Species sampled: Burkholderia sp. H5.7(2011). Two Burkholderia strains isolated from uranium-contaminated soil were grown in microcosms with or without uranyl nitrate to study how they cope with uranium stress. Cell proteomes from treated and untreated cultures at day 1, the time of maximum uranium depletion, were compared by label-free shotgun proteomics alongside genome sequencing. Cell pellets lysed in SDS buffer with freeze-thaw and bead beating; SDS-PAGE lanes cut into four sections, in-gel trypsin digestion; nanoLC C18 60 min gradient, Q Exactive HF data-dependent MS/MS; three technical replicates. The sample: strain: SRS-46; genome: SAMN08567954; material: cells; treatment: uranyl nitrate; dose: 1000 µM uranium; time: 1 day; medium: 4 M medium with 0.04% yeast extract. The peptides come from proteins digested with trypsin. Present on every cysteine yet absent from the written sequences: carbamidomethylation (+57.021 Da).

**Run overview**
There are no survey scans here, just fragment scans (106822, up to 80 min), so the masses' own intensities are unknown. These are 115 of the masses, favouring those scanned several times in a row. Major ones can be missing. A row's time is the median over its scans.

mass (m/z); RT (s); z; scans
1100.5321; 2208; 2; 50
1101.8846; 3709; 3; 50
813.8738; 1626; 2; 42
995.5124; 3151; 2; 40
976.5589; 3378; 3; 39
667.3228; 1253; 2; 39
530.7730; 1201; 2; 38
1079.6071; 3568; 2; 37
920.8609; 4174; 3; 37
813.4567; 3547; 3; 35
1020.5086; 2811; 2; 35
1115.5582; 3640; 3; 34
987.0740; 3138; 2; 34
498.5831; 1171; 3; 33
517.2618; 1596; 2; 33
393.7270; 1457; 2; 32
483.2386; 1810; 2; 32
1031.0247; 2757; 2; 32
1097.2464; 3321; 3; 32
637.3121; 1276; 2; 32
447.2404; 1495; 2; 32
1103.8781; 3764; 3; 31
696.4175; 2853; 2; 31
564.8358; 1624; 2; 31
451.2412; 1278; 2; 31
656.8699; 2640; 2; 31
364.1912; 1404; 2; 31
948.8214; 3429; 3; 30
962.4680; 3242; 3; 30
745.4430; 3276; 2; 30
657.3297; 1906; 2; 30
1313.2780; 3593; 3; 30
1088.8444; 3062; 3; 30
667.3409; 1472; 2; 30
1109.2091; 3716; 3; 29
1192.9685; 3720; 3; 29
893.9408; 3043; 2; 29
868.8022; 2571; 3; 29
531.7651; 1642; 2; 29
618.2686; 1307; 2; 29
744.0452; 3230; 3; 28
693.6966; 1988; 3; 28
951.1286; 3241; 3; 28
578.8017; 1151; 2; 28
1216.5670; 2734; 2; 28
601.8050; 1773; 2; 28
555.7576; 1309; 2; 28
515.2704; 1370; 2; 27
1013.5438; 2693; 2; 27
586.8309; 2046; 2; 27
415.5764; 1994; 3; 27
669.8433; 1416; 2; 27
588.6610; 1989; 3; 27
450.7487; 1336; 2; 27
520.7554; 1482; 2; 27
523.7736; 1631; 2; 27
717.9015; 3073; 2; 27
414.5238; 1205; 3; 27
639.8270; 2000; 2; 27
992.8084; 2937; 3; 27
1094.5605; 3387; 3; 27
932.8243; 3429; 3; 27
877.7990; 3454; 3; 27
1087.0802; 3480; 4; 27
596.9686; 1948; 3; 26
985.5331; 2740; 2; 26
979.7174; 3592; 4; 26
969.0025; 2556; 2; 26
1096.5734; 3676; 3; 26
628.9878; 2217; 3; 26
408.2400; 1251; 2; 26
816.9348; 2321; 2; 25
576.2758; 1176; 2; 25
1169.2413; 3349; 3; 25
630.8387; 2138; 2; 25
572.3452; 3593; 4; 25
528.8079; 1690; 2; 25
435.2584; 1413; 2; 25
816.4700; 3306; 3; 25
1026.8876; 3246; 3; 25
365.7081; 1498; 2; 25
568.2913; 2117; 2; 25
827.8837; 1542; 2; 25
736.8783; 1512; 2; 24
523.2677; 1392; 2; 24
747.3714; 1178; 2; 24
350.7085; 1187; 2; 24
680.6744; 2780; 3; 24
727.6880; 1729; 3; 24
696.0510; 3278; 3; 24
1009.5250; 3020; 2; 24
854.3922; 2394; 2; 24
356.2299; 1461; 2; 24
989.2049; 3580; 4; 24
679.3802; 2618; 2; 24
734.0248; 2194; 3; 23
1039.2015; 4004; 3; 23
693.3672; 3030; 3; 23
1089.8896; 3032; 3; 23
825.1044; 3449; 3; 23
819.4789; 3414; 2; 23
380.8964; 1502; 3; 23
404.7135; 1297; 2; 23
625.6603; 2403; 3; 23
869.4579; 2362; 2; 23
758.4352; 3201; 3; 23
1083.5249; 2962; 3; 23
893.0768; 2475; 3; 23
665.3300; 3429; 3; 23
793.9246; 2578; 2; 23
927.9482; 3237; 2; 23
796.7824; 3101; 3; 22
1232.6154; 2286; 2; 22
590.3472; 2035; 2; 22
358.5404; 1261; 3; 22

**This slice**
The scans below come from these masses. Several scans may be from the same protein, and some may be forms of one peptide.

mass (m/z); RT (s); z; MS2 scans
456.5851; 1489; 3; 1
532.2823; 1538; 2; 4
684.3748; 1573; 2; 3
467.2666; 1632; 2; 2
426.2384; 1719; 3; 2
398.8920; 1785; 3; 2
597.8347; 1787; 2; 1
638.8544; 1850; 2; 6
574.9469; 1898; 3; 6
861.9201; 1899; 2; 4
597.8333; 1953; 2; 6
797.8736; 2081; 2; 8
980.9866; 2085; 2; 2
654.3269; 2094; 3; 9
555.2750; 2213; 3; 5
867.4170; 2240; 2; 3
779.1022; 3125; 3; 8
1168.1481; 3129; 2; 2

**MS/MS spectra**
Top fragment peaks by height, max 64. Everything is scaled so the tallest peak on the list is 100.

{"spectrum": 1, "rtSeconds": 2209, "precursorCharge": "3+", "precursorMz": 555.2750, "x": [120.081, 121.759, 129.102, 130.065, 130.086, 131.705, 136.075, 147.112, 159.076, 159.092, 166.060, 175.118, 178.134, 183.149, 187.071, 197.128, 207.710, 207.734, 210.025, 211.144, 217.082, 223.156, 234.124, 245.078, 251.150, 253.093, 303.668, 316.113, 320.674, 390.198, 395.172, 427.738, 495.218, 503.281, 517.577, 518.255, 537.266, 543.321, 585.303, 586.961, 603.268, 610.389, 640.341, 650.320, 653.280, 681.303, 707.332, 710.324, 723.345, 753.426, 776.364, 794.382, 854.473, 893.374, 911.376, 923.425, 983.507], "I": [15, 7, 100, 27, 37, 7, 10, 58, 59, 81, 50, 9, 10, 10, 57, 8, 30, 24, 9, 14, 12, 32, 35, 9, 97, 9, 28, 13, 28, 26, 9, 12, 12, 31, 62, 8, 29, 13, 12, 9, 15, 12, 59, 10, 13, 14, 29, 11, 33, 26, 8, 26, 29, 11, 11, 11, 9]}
Top candidate: LHDEWETLHEQVK
Confidence: confident, 99%
Lower-ranked matches: n/a
From: Protein translocase subunit SecA (secA, A0AB73FRY0, Burkholderia ubonensis)
Peak annotations: 129.102 is y1-18; 130.086 is y1-17; 147.112 is y1; 159.092 is imm(W); 217.082 is DE-28 internal; 223.156 is a2; 245.078 is DE internal; 251.150 is b2; 253.093 is HD internal; 320.674 is y5^2+; 427.738 is y7^2+; 495.218 is b4; 503.281 is y4; 517.577 is y12^3+; 585.303 is y9^2+; 640.341 is y5; 681.303 is b5; 707.332 is y11^2+; 753.426 is y6; 854.473 is y7; 893.374 is b7-18; 911.376 is b7; 983.507 is y8

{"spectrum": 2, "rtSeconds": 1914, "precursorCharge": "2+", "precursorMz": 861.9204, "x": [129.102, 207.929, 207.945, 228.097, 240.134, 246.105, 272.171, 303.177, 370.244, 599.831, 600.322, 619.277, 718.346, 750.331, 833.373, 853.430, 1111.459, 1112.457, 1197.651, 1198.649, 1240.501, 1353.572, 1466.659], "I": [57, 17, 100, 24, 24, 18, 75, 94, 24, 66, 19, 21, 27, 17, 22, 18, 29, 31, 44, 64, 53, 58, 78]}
Top candidate: KQLLEYDDVSNDQR
Confidence: confident, 99%
Lower-ranked matches: n/a
From: Protein translocase subunit SecA (secA, A0AB73FRY0, Burkholderia ubonensis)
Peak annotations: 240.134 is b2-17; 303.177 is y2; 370.244 is b3; 619.277 is y5; 718.346 is y6; 833.373 is y7; 1111.459 is y9; 1112.457 is y9 isotope; 1240.501 is y10; 1353.572 is y11; 1466.659 is y12

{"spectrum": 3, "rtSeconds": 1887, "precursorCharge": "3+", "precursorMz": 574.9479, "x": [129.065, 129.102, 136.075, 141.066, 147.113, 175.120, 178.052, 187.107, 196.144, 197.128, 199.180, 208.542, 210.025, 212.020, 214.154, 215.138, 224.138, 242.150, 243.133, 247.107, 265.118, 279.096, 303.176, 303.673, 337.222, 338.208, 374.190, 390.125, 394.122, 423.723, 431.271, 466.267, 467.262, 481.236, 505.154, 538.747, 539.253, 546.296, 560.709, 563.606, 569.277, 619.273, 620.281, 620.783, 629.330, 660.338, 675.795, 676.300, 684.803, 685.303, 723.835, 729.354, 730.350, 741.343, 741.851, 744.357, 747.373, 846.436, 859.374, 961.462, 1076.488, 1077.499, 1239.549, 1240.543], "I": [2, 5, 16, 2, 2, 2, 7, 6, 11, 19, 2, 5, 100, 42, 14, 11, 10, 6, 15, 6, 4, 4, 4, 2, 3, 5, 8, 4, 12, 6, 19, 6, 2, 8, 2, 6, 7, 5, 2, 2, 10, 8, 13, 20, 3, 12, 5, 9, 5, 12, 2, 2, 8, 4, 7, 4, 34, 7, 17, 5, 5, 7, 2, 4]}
Top candidate: QLLEYDDVSNDQRK
Confidence: confident, 99%
Lower-ranked matches: n/a
From: Protein translocase subunit SecA (secA, A0AB73FRY0, Burkholderia ubonensis)
Peak annotations: 129.102 is y1-18; 136.075 is imm(Y); 147.113 is y1; 187.107 is VS internal; 214.154 is a2; 215.138 is LE-28 internal; 224.138 is b2-18; 242.150 is b2; 243.133 is LE internal; 279.096 is YD internal; 337.222 is b3-18; 338.208 is b3-17; 374.190 is y6^2+; 394.122 is YDD internal; 423.723 is y7^2+; 431.271 is y3; 466.267 is b4-18; 481.236 is y8^2+; 538.747 is y9^2+; 539.253 is y9^2+ isotope; 546.296 is y4; 569.277 is precursor-17^3+; 620.281 is y10^2+; 629.330 is b5-18; 660.338 is y5; 675.795 is y11-18^2+; 676.300 is y11-17^2+; 684.803 is y11^2+; 729.354 is y6-18; 730.350 is y6-17; 741.343 is y12^2+; 744.357 is b6-18; 747.373 is y6; 846.436 is y7; 859.374 is b7-18; 961.462 is y8; 1076.488 is y9; 1239.549 is y10

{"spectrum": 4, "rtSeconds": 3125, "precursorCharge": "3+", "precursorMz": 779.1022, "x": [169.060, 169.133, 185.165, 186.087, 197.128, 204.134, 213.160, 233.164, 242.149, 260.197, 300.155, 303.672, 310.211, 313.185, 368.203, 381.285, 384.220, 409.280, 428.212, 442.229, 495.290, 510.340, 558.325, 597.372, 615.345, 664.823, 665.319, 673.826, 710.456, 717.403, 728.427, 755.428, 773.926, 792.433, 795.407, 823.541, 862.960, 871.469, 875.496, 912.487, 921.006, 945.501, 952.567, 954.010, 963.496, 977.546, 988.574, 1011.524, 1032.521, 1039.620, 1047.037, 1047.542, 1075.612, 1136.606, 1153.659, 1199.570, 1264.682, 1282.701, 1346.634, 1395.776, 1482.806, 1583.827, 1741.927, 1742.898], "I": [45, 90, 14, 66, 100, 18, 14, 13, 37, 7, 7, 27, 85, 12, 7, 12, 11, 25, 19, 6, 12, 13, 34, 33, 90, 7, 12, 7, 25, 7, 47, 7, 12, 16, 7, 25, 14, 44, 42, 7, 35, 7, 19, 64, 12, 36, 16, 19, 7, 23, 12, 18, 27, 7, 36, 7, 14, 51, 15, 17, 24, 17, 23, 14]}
Top candidate: GQPVLVGTTSIENSELLSHLLK
Confidence: confident, 99%
Lower-ranked matches: n/a
From: Protein translocase subunit SecA (secA, A0AB73FRY0, Burkholderia ubonensis)
Peak annotations: 169.060 is b2-17; 186.087 is b2; 260.197 is y2; 310.211 is PVL internal; 409.280 is PVLV internal; 495.290 is b5; 510.340 is y4; 597.372 is y5; 710.456 is y6; 717.403 is y20^3+; 792.433 is y14^2+; 823.541 is y7; 862.960 is y16-17^2+; 871.469 is y16^2+; 912.487 is y17-17^2+; 921.006 is y17^2+; 977.546 is y18^2+; 1039.620 is y9; 1075.612 is y20^2+; 1153.659 is y10; 1264.682 is y11-18; 1282.701 is y11; 1395.776 is y12; 1482.806 is y13; 1741.927 is y16
Probable co-eluting peptide: AGLADPNRPYGSFLFLGPTGVGK (3+), giving 204.134 is y2; 242.149 is b3; 313.185 is b4; 428.212 is b5; 558.325 is y6; 615.345 is y7; 728.427 is y8; 795.407 is b8; 875.496 is y9

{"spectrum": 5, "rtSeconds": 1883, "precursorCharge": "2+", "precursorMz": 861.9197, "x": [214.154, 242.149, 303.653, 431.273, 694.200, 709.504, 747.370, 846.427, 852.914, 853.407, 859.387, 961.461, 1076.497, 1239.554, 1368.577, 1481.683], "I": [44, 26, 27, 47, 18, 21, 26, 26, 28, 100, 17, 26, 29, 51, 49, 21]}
The same neutral mass as scan 3, in a different charge state and at about the same time. Shared peaks include scan 3's b2, y3, y6, y7, y8, y9 and y10.
Top candidate: QLLEYDDVSNDQRK
Confidence: confident, 99%
Lower-ranked matches: n/a
From: Protein translocase subunit SecA (secA, A0AB73FRY0, Burkholderia ubonensis)
Peak annotations: 214.154 is a2; 242.149 is b2; 431.273 is y3; 747.370 is y6; 846.427 is y7; 852.914 is precursor-18^2+; 853.407 is precursor-17^2+; 859.387 is b7-18; 961.461 is y8; 1076.497 is y9; 1239.554 is y10; 1368.577 is y11; 1481.683 is y12

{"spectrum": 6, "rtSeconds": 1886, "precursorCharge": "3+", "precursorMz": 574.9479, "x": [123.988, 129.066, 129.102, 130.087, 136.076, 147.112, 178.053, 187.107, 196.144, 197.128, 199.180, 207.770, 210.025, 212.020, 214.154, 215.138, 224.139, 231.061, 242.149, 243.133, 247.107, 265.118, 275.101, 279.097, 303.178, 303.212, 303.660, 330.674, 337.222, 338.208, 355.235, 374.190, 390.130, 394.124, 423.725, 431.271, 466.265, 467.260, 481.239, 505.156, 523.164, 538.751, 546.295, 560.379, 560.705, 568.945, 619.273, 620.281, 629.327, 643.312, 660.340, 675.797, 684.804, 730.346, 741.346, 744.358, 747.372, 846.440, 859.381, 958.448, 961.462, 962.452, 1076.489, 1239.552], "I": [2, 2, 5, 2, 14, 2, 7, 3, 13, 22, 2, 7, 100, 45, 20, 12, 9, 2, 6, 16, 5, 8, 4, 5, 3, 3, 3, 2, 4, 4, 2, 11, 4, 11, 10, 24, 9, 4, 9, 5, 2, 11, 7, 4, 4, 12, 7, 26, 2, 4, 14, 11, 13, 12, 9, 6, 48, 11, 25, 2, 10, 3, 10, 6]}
Same precursor as scan 3 and at about the same time. The peaks in common include that scan's y8, y8^2+, y9, y9^2+, y10, y10^2+, y11^2+ and y12^2+.
Top candidate: QLLEYDDVSNDQRK
Confidence: confident, 99%
Lower-ranked matches: n/a
From: Protein translocase subunit SecA (secA, A0AB73FRY0, Burkholderia ubonensis)
Peak annotations: 129.102 is y1-18; 130.087 is y1-17; 136.076 is imm(Y); 147.112 is y1; 187.107 is VS internal; 214.154 is a2; 215.138 is LE-28 internal; 224.139 is b2-18; 231.061 is DD internal; 242.149 is b2; 243.133 is LE internal; 279.097 is YD internal; 303.212 is y2; 330.674 is y5^2+; 337.222 is b3-18; 338.208 is b3-17; 355.235 is b3; 374.190 is y6^2+; 394.124 is YDD internal; 423.725 is y7^2+; 431.271 is y3; 466.265 is b4-18; 481.239 is y8^2+; 523.164 is EYDD internal; 538.751 is y9^2+; 546.295 is y4; 568.945 is precursor-18^3+; 620.281 is y10^2+; 629.327 is b5-18; 643.312 is y5-17; 660.340 is y5; 675.797 is y11-18^2+; 684.804 is y11^2+; 730.346 is y6-17; 741.346 is y12^2+; 744.358 is b6-18; 747.372 is y6; 846.440 is y7; 859.381 is b7-18; 958.448 is b8-18; 961.462 is y8; 1076.489 is y9; 1239.552 is y10

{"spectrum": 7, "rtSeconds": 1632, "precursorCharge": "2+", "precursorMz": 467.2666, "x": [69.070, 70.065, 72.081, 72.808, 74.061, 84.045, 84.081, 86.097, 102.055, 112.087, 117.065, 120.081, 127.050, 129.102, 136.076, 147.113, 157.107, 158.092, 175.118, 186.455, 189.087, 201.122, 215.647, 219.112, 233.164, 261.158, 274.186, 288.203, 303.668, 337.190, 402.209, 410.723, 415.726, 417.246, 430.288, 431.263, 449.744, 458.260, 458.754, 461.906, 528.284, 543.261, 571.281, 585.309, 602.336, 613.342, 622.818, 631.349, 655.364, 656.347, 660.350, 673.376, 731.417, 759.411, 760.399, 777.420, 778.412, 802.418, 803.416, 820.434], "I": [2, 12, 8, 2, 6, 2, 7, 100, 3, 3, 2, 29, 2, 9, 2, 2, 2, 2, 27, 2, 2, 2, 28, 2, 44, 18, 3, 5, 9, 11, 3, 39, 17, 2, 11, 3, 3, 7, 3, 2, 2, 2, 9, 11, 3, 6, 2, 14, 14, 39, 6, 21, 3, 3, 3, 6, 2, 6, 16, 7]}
Top candidate: IFAGDRVR
Confidence: confident, 99%
Lower-ranked matches: n/a
From: Protein translocase subunit SecA (secA, A0AB73FRY0, Burkholderia ubonensis)
Peak annotations: 72.081 is imm(V); 86.097 is imm(L/I); 112.087 is imm(R-17); 120.081 is imm(F); 157.107 is y1-18; 158.092 is y1-17; 175.118 is y1; 219.112 is FA internal; 233.164 is a2; 261.158 is b2; 274.186 is y2; 337.190 is y6^2+; 402.209 is y7-17^2+; 410.723 is y7^2+; 430.288 is y3; 458.260 is precursor-18^2+; 458.754 is precursor-17^2+; 528.284 is y4-17; 585.309 is y5-17; 602.336 is y5; 655.364 is y6-18; 656.347 is y6-17; 660.350 is b6; 673.376 is y6; 731.417 is a7; 759.411 is b7; 803.416 is y7-17; 820.434 is y7

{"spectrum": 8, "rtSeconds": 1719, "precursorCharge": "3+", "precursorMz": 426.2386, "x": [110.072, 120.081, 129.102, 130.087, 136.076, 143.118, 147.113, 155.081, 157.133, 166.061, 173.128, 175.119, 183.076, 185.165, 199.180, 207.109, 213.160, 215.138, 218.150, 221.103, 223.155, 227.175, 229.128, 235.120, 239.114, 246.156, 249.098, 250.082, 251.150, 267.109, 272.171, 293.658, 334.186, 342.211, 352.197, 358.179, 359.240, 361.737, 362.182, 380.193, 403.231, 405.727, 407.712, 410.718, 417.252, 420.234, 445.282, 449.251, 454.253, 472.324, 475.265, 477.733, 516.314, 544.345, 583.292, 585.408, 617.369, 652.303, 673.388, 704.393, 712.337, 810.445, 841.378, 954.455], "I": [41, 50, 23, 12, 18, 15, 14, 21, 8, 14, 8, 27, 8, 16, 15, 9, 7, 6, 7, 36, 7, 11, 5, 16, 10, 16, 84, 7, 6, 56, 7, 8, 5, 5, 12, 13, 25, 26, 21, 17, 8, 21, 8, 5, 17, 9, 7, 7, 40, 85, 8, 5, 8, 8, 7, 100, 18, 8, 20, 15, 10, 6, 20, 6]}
Top candidate: QAGLPHEVLNAK
Confidence: confident, 99%
Lower-ranked matches: n/a
From: Protein translocase subunit SecA (secA, A0AB73FRY0, Burkholderia ubonensis)
Peak annotations: 110.072 is imm(H); 129.102 is y1-18; 130.087 is y1-17; 147.113 is y1; 183.076 is b2-17; 218.150 is y2; 229.128 is a3; 239.114 is b3-18; 293.658 is b6-18^2+; 352.197 is b4-18; 358.179 is b7-18^2+; 405.727 is y7^2+; 407.712 is b8-18^2+; 420.234 is precursor-18^3+; 449.251 is b5-18; 454.253 is y8^2+; 544.345 is y5; 673.388 is y6; 810.445 is y7

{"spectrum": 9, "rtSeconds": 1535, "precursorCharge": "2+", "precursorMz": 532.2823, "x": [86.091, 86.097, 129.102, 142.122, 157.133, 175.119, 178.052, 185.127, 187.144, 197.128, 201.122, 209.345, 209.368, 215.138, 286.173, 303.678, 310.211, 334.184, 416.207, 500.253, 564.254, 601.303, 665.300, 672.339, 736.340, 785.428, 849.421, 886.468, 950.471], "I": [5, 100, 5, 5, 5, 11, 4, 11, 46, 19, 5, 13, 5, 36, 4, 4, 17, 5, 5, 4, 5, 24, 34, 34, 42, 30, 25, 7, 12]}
Top candidate: ITIATNM(ox)AGR
Confidence: confident, 99%
Lower-ranked matches: n/a
From: Protein translocase subunit SecA (secA, A0AB73FRY0, Burkholderia ubonensis)
Peak annotations: 86.097 is imm(L/I); 157.133 is IA-28 internal; 175.119 is y1; 185.127 is IA internal; 187.144 is a2; 197.128 is b2-18; 215.138 is b2; 286.173 is TIA internal; 310.211 is b3-18; 416.207 is y8-18^2+; 500.253 is y5-64; 564.254 is y5; 601.303 is y6-64; 665.300 is y6; 672.339 is y7-64; 736.340 is y7; 785.428 is y8-64; 849.421 is y8; 886.468 is y9-64; 950.471 is y9

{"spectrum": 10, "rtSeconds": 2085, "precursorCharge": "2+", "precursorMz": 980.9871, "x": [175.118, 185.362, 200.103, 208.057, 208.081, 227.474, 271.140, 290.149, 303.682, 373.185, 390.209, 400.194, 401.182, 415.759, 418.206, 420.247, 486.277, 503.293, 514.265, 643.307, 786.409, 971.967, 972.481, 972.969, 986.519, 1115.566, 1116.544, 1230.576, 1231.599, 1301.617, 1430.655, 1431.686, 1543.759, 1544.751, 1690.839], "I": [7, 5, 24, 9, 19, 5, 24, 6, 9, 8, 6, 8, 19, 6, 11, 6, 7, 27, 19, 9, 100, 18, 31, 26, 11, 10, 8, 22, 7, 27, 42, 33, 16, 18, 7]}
Top candidate: QAAFIEADESIPADEKAR
Confidence: fairly confident, 95%
Lower-ranked matches: n/a
From: Protein translocase subunit SecA (secA, A0AB73FRY0, Burkholderia ubonensis)
Peak annotations: 175.118 is y1; 200.103 is b2; 271.140 is b3; 290.149 is AAF internal; 390.209 is a4; 400.194 is b4-18; 401.182 is b4-17; 418.206 is b4; 503.293 is y4; 514.265 is b5-17; 643.307 is b6-17; 786.409 is y7; 971.967 is precursor-18^2+; 972.481 is precursor-17^2+; 986.519 is y9; 1115.566 is y10; 1230.576 is y11; 1301.617 is y12; 1430.655 is y13; 1543.759 is y14; 1544.751 is y14 isotope; 1690.839 is y15

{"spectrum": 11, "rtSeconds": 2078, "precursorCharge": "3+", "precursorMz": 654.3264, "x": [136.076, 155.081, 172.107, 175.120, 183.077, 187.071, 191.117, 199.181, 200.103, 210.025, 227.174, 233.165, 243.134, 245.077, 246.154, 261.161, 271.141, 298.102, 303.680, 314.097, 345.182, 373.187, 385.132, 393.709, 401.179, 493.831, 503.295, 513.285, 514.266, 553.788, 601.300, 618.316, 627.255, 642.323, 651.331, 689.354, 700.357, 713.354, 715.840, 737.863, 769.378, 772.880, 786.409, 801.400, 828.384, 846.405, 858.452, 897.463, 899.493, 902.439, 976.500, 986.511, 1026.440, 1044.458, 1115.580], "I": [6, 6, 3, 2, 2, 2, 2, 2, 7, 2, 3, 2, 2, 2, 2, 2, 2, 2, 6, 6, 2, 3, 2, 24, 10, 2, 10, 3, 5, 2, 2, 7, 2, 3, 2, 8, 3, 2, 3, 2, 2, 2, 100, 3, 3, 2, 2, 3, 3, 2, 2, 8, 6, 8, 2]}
Same neutral mass as scan 10, at another charge and at about the same time. Recurring here: that scan's b2, b3, y1, y4, y7, y9 and y10.
Top candidate: QAAFIEADESIPADEKAR
Confidence: leaning, 75%
Lower-ranked matches: QAAFIEADDTIPADEKAR, doubtful, 25%
From: Protein translocase subunit SecA (secA, A0AB73FRY0, Burkholderia ubonensis), if the peptide is right
Peak annotations under the best match: 172.107 is a2; 175.120 is y1; 183.077 is b2-17; 187.071 is AD internal; 200.103 is b2; 233.165 is FI-28 internal; 243.134 is IE internal; 245.077 is DE internal; 246.154 is y2; 261.161 is FI internal; 271.141 is b3; 345.182 is y6^2+; 393.709 is y7^2+; 401.179 is b4-17; 503.295 is y4; 513.285 is b5-18; 514.266 is b5-17; 601.300 is y5-17; 618.316 is y5; 642.323 is b6-18; 651.331 is y12^2+; 689.354 is y6; 713.354 is b7-18; 715.840 is y13^2+; 769.378 is y7-17; 786.409 is y7; 828.384 is b8-18; 846.405 is b8; 899.493 is y8; 986.511 is y9; 1044.458 is b10-18; 1115.580 is y10

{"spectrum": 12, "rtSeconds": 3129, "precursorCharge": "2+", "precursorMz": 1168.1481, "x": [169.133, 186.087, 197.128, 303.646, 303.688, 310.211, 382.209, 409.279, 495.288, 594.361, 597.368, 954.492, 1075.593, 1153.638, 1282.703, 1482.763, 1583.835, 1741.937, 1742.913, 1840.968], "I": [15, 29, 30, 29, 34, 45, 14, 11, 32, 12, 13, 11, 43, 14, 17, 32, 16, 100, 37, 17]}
The same neutral mass as scan 4, in a different charge state and at about the same time. The peaks in common include that scan's b2, b5, y5, y10, y11, y16 and y20^2+.
Top candidate: GQPVLVGTTSIENSELLSHLLK
Confidence: fairly confident, 90%
Lower-ranked matches: n/a
From: Protein translocase subunit SecA (secA, A0AB73FRY0, Burkholderia ubonensis)
Peak annotations: 169.133 is PV-28 internal; 186.087 is b2; 197.128 is PV internal; 310.211 is PVL internal; 382.209 is b4; 409.279 is PVLV internal; 495.288 is b5; 594.361 is b6; 597.368 is y5; 1075.593 is y20^2+; 1153.638 is y10; 1282.703 is y11; 1583.835 is y14; 1741.937 is y16; 1840.968 is y17

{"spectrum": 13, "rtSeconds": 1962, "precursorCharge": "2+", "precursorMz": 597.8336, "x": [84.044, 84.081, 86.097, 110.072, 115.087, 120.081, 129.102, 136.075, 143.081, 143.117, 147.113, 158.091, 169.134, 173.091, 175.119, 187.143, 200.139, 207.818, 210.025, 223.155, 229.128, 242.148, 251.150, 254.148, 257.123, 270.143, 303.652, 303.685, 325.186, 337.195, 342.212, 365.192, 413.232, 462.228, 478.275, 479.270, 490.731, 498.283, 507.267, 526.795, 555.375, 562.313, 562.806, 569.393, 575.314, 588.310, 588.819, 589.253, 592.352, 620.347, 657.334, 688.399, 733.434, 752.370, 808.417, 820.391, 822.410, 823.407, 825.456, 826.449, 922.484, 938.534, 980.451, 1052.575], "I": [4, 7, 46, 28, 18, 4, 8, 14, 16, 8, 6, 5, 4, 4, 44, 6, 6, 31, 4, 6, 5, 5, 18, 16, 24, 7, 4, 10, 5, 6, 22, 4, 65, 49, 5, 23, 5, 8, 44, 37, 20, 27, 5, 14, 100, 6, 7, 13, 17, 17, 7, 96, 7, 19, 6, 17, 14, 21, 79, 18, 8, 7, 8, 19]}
Top candidate: AAGGLHIIGTER
Confidence: confident, 99%
Lower-ranked matches: n/a
From: Protein translocase subunit SecA (secA, A0AB73FRY0, Burkholderia ubonensis)
Peak annotations: 84.044 is imm(E-18); 86.097 is imm(L/I); 110.072 is imm(H); 115.087 is a2; 143.081 is b2; 158.091 is y1-17; 175.119 is y1; 223.155 is LH-28 internal; 229.128 is a4; 251.150 is LH internal; 257.123 is b4; 365.192 is GGLH internal; 413.232 is y7^2+; 462.228 is y4; 479.270 is a6; 498.283 is y9^2+; 507.267 is b6; 526.795 is y10^2+; 562.313 is y11^2+; 575.314 is y5; 588.819 is precursor-18^2+; 592.352 is a7; 620.347 is b7; 688.399 is y6; 733.434 is b8; 825.456 is y7; 938.534 is y8; 1052.575 is y10

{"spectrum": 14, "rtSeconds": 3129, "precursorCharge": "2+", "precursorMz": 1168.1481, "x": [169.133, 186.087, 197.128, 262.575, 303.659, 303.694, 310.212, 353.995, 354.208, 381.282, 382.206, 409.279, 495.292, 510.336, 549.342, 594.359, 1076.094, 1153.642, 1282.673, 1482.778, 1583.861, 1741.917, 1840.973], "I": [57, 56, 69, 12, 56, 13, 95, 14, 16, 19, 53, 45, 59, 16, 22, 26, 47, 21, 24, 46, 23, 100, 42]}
Same precursor as scan 12 and at about the same time. Shared peaks include scan 12's b2, b4, b5, b6, y10, y14, y16 and y17.
Top candidate: GQPVLVGTTSIENSELLSHLLK
Confidence: fairly confident, 90%
Lower-ranked matches: n/a
From: Protein translocase subunit SecA (secA, A0AB73FRY0, Burkholderia ubonensis)
Peak annotations: 169.133 is PV-28 internal; 186.087 is b2; 197.128 is PV internal; 310.212 is PVL internal; 382.206 is b4; 409.279 is PVLV internal; 495.292 is b5; 510.336 is y4; 594.359 is b6; 1153.642 is y10; 1282.673 is y11; 1482.778 is y13; 1583.861 is y14; 1741.917 is y16; 1840.973 is y17

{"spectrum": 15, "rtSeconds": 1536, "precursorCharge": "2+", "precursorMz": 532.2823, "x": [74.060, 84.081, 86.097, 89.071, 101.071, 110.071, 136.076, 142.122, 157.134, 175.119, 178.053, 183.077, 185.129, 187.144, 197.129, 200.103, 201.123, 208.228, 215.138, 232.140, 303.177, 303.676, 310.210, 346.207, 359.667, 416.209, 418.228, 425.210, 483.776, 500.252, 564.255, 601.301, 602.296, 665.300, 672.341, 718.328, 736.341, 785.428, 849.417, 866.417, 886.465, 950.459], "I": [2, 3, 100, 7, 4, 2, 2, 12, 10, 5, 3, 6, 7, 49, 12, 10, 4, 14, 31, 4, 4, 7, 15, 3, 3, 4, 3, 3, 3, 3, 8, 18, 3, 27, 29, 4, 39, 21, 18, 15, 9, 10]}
Same precursor as scan 9 and at about the same time. The peaks in common include scan 9's b2, y1, y5, y6, y7, y8 and y9.
Top candidate: ITIATNM(ox)AGR
Confidence: confident, 99%
Lower-ranked matches: n/a
From: Protein translocase subunit SecA (secA, A0AB73FRY0, Burkholderia ubonensis)
Peak annotations: 74.060 is imm(T); 86.097 is imm(L/I); 157.134 is IA-28 internal; 175.119 is y1; 185.129 is IA internal; 187.144 is a2; 197.129 is b2-18; 215.138 is b2; 232.140 is y2; 303.177 is y3; 310.210 is b3-18; 359.667 is y7-18^2+; 416.209 is y8-18^2+; 425.210 is y8^2+; 500.252 is y5-64; 564.255 is y5; 601.301 is y6-64; 665.300 is y6; 672.341 is y7-64; 718.328 is y7-18; 736.341 is y7; 785.428 is y8-64; 849.417 is y8; 950.459 is y9

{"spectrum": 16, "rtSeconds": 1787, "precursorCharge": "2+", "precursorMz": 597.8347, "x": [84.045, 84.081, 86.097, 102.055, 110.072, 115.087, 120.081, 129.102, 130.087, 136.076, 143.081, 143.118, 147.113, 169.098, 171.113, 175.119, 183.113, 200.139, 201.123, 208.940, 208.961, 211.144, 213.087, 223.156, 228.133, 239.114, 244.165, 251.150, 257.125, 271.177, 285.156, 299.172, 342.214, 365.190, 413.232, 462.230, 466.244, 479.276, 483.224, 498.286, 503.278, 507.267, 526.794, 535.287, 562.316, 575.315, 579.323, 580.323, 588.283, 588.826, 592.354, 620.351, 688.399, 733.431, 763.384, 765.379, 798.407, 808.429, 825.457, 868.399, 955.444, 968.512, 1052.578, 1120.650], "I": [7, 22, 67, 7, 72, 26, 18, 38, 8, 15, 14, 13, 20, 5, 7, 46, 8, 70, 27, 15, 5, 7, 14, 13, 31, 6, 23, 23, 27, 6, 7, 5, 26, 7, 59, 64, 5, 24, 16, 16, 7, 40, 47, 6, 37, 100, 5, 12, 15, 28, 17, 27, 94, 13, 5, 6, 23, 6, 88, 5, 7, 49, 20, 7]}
The same precursor as scan 13, but 3 min earlier. Shared peaks include scan 13's y5, y6, y7, y7^2+, y9^2+, y10, y10^2+ and y11^2+.
Top candidate: AAGGLHIIGTER
Confidence: confident, 99%
Lower-ranked matches: n/a
From: Protein translocase subunit SecA (secA, A0AB73FRY0, Burkholderia ubonensis)
Peak annotations: 84.045 is imm(E-18); 86.097 is imm(L/I); 102.055 is imm(E); 110.072 is imm(H); 115.087 is a2; 143.081 is b2; 143.118 is GL-28 internal; 171.113 is GL internal; 175.119 is y1; 223.156 is LH-28 internal; 239.114 is b4-18; 251.150 is LH internal; 257.125 is b4; 299.172 is AGGL internal; 365.190 is GGLH internal; 413.232 is y7^2+; 462.230 is y4; 479.276 is a6; 498.286 is y9^2+; 507.267 is b6; 526.794 is y10^2+; 562.316 is y11^2+; 575.315 is y5; 588.826 is precursor-18^2+; 592.354 is a7; 620.351 is b7; 688.399 is y6; 733.431 is b8; 808.429 is y7-17; 825.457 is y7; 1052.578 is y10
Probable co-eluting peptide: NIGISAHIDAGK (2+), giving 147.113 is y1; 228.133 is b2; 285.156 is b3; 503.278 is y5; 798.407 is y8; 968.512 is y10

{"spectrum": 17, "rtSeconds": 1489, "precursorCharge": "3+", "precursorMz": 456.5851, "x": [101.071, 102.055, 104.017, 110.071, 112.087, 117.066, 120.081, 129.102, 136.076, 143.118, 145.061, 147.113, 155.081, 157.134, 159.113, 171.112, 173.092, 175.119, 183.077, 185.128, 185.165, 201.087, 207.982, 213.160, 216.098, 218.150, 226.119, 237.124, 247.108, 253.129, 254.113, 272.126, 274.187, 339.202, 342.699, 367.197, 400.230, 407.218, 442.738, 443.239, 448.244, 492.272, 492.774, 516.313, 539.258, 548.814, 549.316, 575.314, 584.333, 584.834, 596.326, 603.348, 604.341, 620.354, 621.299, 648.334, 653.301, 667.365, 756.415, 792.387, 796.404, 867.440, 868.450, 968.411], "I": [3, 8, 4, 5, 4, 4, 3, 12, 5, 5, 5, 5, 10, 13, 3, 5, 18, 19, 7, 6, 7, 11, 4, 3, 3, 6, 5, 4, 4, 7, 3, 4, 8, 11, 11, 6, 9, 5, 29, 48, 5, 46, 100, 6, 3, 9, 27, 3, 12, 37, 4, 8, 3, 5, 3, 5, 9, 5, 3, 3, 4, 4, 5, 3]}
Top candidate: EAAIVAEAGRPQR
Confidence: confident, 99%
Lower-ranked matches: n/a
From: Protein translocase subunit SecA (secA, A0AB73FRY0, Burkholderia ubonensis)
Peak annotations: 101.071 is imm(Q); 102.055 is a1; 112.087 is imm(R-17); 173.092 is a2; 175.119 is y1; 183.077 is b2-18; 201.087 is b2; 254.113 is b3-18; 272.126 is b3; 342.699 is y6^2+; 367.197 is b4-18; 400.230 is y3; 407.218 is y7^2+; 442.738 is y8^2+; 492.272 is y9^2+; 548.814 is y10^2+; 584.333 is y11^2+; 596.326 is y5-17; 667.365 is y6-17; 796.404 is y7-17; 867.440 is y8-17
Probable co-eluting peptide: SGGTHVNISGAAVAK (3+), giving 145.061 is b2; 147.113 is y1; 218.150 is y2; 516.313 is y6; 539.258 is b6; 603.348 is y7; 653.301 is b7

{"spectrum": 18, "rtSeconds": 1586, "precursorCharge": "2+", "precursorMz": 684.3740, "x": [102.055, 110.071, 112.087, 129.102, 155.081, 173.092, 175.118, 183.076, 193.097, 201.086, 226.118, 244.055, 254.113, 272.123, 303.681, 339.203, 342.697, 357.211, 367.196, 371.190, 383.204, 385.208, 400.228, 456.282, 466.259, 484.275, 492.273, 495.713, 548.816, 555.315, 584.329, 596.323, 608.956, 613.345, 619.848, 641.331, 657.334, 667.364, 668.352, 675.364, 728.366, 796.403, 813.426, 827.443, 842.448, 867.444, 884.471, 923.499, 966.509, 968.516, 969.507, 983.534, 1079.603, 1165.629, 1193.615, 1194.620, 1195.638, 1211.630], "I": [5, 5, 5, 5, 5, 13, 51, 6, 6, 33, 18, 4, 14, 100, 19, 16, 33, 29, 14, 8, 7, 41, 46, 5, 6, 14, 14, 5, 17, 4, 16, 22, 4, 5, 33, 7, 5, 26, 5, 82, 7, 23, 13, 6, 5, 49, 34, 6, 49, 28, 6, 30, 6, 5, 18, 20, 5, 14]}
The same neutral mass as scan 17, in a different charge state, but 2 min later. The peaks in common include scan 17's b2, b3, y1, y3, y6^2+, y9^2+, y10^2+ and y11^2+.
Top candidate: EAAIVAEAGRPQR
Confidence: confident, 99%
Lower-ranked matches: n/a
From: Protein translocase subunit SecA (secA, A0AB73FRY0, Burkholderia ubonensis)
Peak annotations: 102.055 is a1; 112.087 is imm(R-17); 173.092 is a2; 175.118 is y1; 183.076 is b2-18; 201.086 is b2; 226.118 is PQ internal; 254.113 is b3-18; 272.123 is b3; 342.697 is y6^2+; 357.211 is a4; 367.196 is b4-18; 371.190 is VAEA internal; 383.204 is y3-17; 385.208 is b4; 400.228 is y3; 456.282 is a5; 466.259 is b5-18; 484.275 is b5; 492.273 is y9^2+; 548.816 is y10^2+; 555.315 is b6; 584.329 is y11^2+; 596.323 is y5-17; 613.345 is y5; 619.848 is y12^2+; 667.364 is y6-17; 675.364 is precursor-18^2+; 796.403 is y7-17; 813.426 is y7; 867.444 is y8-17; 884.471 is y8; 966.509 is y9-17; 968.516 is b10; 983.534 is y9; 1079.603 is y10-17; 1165.629 is a12; 1193.615 is b12; 1194.620 is b12 isotope

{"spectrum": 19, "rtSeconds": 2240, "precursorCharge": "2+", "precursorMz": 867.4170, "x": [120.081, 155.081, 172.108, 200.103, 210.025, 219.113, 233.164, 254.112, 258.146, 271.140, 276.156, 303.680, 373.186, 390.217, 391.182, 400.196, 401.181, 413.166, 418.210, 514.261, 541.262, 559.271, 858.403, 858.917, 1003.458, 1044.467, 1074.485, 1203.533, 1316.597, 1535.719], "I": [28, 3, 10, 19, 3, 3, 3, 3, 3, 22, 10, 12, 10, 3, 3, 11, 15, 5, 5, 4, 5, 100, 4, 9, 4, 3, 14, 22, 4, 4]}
Top candidate: QAAFIEADDTIPADEK
Confidence: leaning, 80%
Lower-ranked matches: QAAFIEADESIPADEK, doubtful, 10%
Peak annotations under the best match: 120.081 is imm(F); 172.108 is a2; 200.103 is b2; 219.113 is AF internal; 254.112 is b3-17; 258.146 is y2-18; 271.140 is b3; 276.156 is y2; 391.182 is y3; 400.196 is b4-18; 401.181 is b4-17; 413.166 is PADE internal; 418.210 is b4; 514.261 is b5-17; 541.262 is y5-18; 559.271 is y5; 858.403 is precursor-18^2+; 1003.458 is y9; 1044.467 is b10-18; 1074.485 is y10; 1203.533 is y11

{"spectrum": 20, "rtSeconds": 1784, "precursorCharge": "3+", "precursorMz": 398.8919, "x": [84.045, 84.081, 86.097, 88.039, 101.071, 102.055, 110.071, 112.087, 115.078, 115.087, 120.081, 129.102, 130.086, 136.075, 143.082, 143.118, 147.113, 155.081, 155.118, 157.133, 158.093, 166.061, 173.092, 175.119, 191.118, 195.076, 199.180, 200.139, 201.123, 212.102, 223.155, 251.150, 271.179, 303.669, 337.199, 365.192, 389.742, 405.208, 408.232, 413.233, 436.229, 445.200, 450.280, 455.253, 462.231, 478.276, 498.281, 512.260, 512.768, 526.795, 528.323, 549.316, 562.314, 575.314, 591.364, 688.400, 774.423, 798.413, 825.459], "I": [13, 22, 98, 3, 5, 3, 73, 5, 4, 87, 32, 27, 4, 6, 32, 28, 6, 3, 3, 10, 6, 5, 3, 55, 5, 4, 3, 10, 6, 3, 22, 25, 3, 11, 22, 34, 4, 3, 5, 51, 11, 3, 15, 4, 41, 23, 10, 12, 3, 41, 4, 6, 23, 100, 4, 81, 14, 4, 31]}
Same neutral mass as scan 16, in a different charge state and at about the same time. Shared peaks include that scan's y4, y5, y6, y7, y7^2+, y9^2+, y10^2+ and y11^2+.
Top candidate: AAGGLHIIGTER
Confidence: confident, 99%
Lower-ranked matches: n/a
From: Protein translocase subunit SecA (secA, A0AB73FRY0, Burkholderia ubonensis)
Peak annotations: 84.045 is imm(E-18); 86.097 is imm(L/I); 102.055 is imm(E); 110.071 is imm(H); 112.087 is imm(R-17); 115.087 is a2; 143.082 is b2; 158.093 is y1-17; 175.119 is y1; 223.155 is LH-28 internal; 251.150 is LH internal; 365.192 is GGLH internal; 405.208 is y3; 413.233 is y7^2+; 445.200 is y4-17; 462.231 is y4; 498.281 is y9^2+; 526.795 is y10^2+; 562.314 is y11^2+; 575.314 is y5; 688.400 is y6; 825.459 is y7

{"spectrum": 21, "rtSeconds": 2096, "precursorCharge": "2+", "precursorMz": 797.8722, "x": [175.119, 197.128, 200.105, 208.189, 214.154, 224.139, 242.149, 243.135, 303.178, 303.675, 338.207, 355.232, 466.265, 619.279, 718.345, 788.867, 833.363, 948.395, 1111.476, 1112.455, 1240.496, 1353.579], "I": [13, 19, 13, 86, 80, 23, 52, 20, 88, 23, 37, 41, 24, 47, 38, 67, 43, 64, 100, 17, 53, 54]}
Against scan 3, this peptide measures about 128.09 Da lighter. The peaks in common include that scan's b2. Moved by the same mass: that scan's y3 to 303.178 (y2 here), y6 to 619.279 (y5 here), y7 to 718.345 (y6 here), y8 to 833.363 (y7 here), y9 to 948.395 (y8 here).
Top candidate: QLLEYDDVSNDQR
Confidence: confident, 99%
Lower-ranked matches: n/a
From: Protein translocase subunit SecA (secA, A0AB73FRY0, Burkholderia ubonensis)
Peak annotations: 175.119 is y1; 214.154 is a2; 224.139 is b2-18; 242.149 is b2; 243.135 is LE internal; 303.178 is y2; 338.207 is b3-17; 355.232 is b3; 466.265 is b4-18; 619.279 is y5; 718.345 is y6; 788.867 is precursor-18^2+; 833.363 is y7; 948.395 is y8; 1111.476 is y9; 1240.496 is y10; 1353.579 is y11

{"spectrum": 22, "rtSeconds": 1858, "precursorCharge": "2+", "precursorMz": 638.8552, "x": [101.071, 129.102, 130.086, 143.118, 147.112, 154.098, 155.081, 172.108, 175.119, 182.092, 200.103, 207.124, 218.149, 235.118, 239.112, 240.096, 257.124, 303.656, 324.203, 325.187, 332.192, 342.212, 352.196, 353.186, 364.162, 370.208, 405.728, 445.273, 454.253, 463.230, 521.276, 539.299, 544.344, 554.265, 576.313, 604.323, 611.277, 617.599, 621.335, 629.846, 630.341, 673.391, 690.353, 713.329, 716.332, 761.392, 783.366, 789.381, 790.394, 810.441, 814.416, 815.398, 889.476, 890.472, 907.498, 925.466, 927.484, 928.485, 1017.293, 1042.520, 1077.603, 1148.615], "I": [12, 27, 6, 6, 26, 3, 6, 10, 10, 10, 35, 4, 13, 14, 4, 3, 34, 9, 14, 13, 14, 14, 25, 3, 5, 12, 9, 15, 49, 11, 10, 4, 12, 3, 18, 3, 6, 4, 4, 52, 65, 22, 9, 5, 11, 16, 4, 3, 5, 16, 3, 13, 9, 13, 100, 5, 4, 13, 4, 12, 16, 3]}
Same neutral mass as scan 8, at another charge, but 2 min later. Recurring here: scan 8's y1, y2, y5, y6, y7, y7^2+ and y8^2+.
Top candidate: QAGLPHEVLNAK
Confidence: confident, 99%
Lower-ranked matches: n/a
From: Protein translocase subunit SecA (secA, A0AB73FRY0, Burkholderia ubonensis)
Peak annotations: 101.071 is a1; 129.102 is y1-18; 130.086 is y1-17; 147.112 is y1; 172.108 is a2; 182.092 is b2-18; 200.103 is b2; 207.124 is PH-28 internal; 218.149 is y2; 235.118 is PH internal; 239.112 is b3-18; 240.096 is b3-17; 257.124 is b3; 332.192 is y3; 342.212 is a4; 352.196 is b4-18; 353.186 is b4-17; 364.162 is PHE internal; 370.208 is b4; 405.728 is y7^2+; 445.273 is y4; 454.253 is y8^2+; 463.230 is PHEV internal; 521.276 is b10-18^2+; 539.299 is y10^2+; 544.344 is y5; 576.313 is PHEVL internal; 604.323 is b6; 629.846 is precursor-18^2+; 630.341 is precursor-17^2+; 673.391 is y6; 690.353 is PHEVLN internal; 716.332 is b7-17; 810.441 is y7; 814.416 is b8-18; 815.398 is b8-17; 889.476 is y8-18; 890.472 is y8-17; 907.498 is y8; 928.485 is b9-17; 1042.520 is b10-17; 1077.603 is y10

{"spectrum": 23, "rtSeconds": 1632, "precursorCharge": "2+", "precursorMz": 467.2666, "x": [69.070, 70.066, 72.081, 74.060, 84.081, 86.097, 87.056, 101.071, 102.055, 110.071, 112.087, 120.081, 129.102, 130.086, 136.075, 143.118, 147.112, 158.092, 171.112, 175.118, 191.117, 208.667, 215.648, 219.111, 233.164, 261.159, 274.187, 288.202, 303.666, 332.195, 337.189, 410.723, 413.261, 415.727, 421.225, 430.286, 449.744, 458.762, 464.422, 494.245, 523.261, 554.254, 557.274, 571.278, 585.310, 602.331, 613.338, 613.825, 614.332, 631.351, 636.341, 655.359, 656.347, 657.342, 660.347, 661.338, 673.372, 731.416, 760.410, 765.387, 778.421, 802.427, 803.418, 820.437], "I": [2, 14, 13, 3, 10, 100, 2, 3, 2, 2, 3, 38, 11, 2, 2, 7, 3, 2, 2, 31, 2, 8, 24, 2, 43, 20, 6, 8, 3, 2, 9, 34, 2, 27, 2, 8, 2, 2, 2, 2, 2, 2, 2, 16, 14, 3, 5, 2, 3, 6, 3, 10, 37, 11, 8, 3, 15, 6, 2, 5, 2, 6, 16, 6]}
The same precursor as scan 7 and at about the same time. The peaks in common include scan 7's y1, y2, y3, y5, y6, y6^2+, y7 and y7^2+.
Top candidate: IFAGDRVR
Confidence: confident, 99%
Lower-ranked matches: n/a
From: Protein translocase subunit SecA (secA, A0AB73FRY0, Burkholderia ubonensis)
Peak annotations: 72.081 is imm(V); 86.097 is imm(L/I); 112.087 is imm(R-17); 120.081 is imm(F); 158.092 is y1-17; 175.118 is y1; 191.117 is FA-28 internal; 219.111 is FA internal; 233.164 is a2; 261.159 is b2; 274.187 is y2; 332.195 is b3; 337.189 is y6^2+; 410.723 is y7^2+; 413.261 is y3-17; 430.286 is y3; 585.310 is y5-17; 602.331 is y5; 655.359 is y6-18; 656.347 is y6-17; 660.347 is b6; 673.372 is y6; 802.427 is y7-18; 803.418 is y7-17; 820.437 is y7

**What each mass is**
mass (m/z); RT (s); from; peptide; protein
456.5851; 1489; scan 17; EAAIVAEAGRPQR; secA
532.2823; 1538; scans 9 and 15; ITIATNM(ox)AGR; secA
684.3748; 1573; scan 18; EAAIVAEAGRPQR; secA
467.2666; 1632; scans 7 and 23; IFAGDRVR; secA
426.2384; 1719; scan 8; QAGLPHEVLNAK; secA
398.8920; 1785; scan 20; AAGGLHIIGTER; secA
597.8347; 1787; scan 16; AAGGLHIIGTER; secA
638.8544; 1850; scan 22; QAGLPHEVLNAK; secA
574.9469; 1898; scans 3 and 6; QLLEYDDVSNDQRK; secA
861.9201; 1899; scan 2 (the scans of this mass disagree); KQLLEYDDVSNDQR; secA
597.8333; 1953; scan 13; AAGGLHIIGTER; secA
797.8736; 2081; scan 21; QLLEYDDVSNDQR; secA
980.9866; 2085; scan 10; QAAFIEADESIPADEKAR; secA
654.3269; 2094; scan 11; QAAFIEADESIPADEKAR (uncertain); secA, if the peptide is right
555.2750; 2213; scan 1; LHDEWETLHEQVK; secA
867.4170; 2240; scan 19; QAAFIEADDTIPADEK (uncertain); -
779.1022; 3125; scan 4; GQPVLVGTTSIENSELLSHLLK; secA
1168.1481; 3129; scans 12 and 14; GQPVLVGTTSIENSELLSHLLK; secA

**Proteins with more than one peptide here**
- Scans 1, 2, 3, 4, 5, 6, 7, 8, 9, 10, 12, 13, 14, 15, 16, 17, 18, 20, 21, 22 and 23: 11 peptides of Protein translocase subunit SecA (secA, A0AB73FRY0, Burkholderia ubonensis). These scans cover residues 452-485, 490-512, 525-542, 547-571, 607-614 and 653-667 of its 932 residues. Scan 11 may belong here too.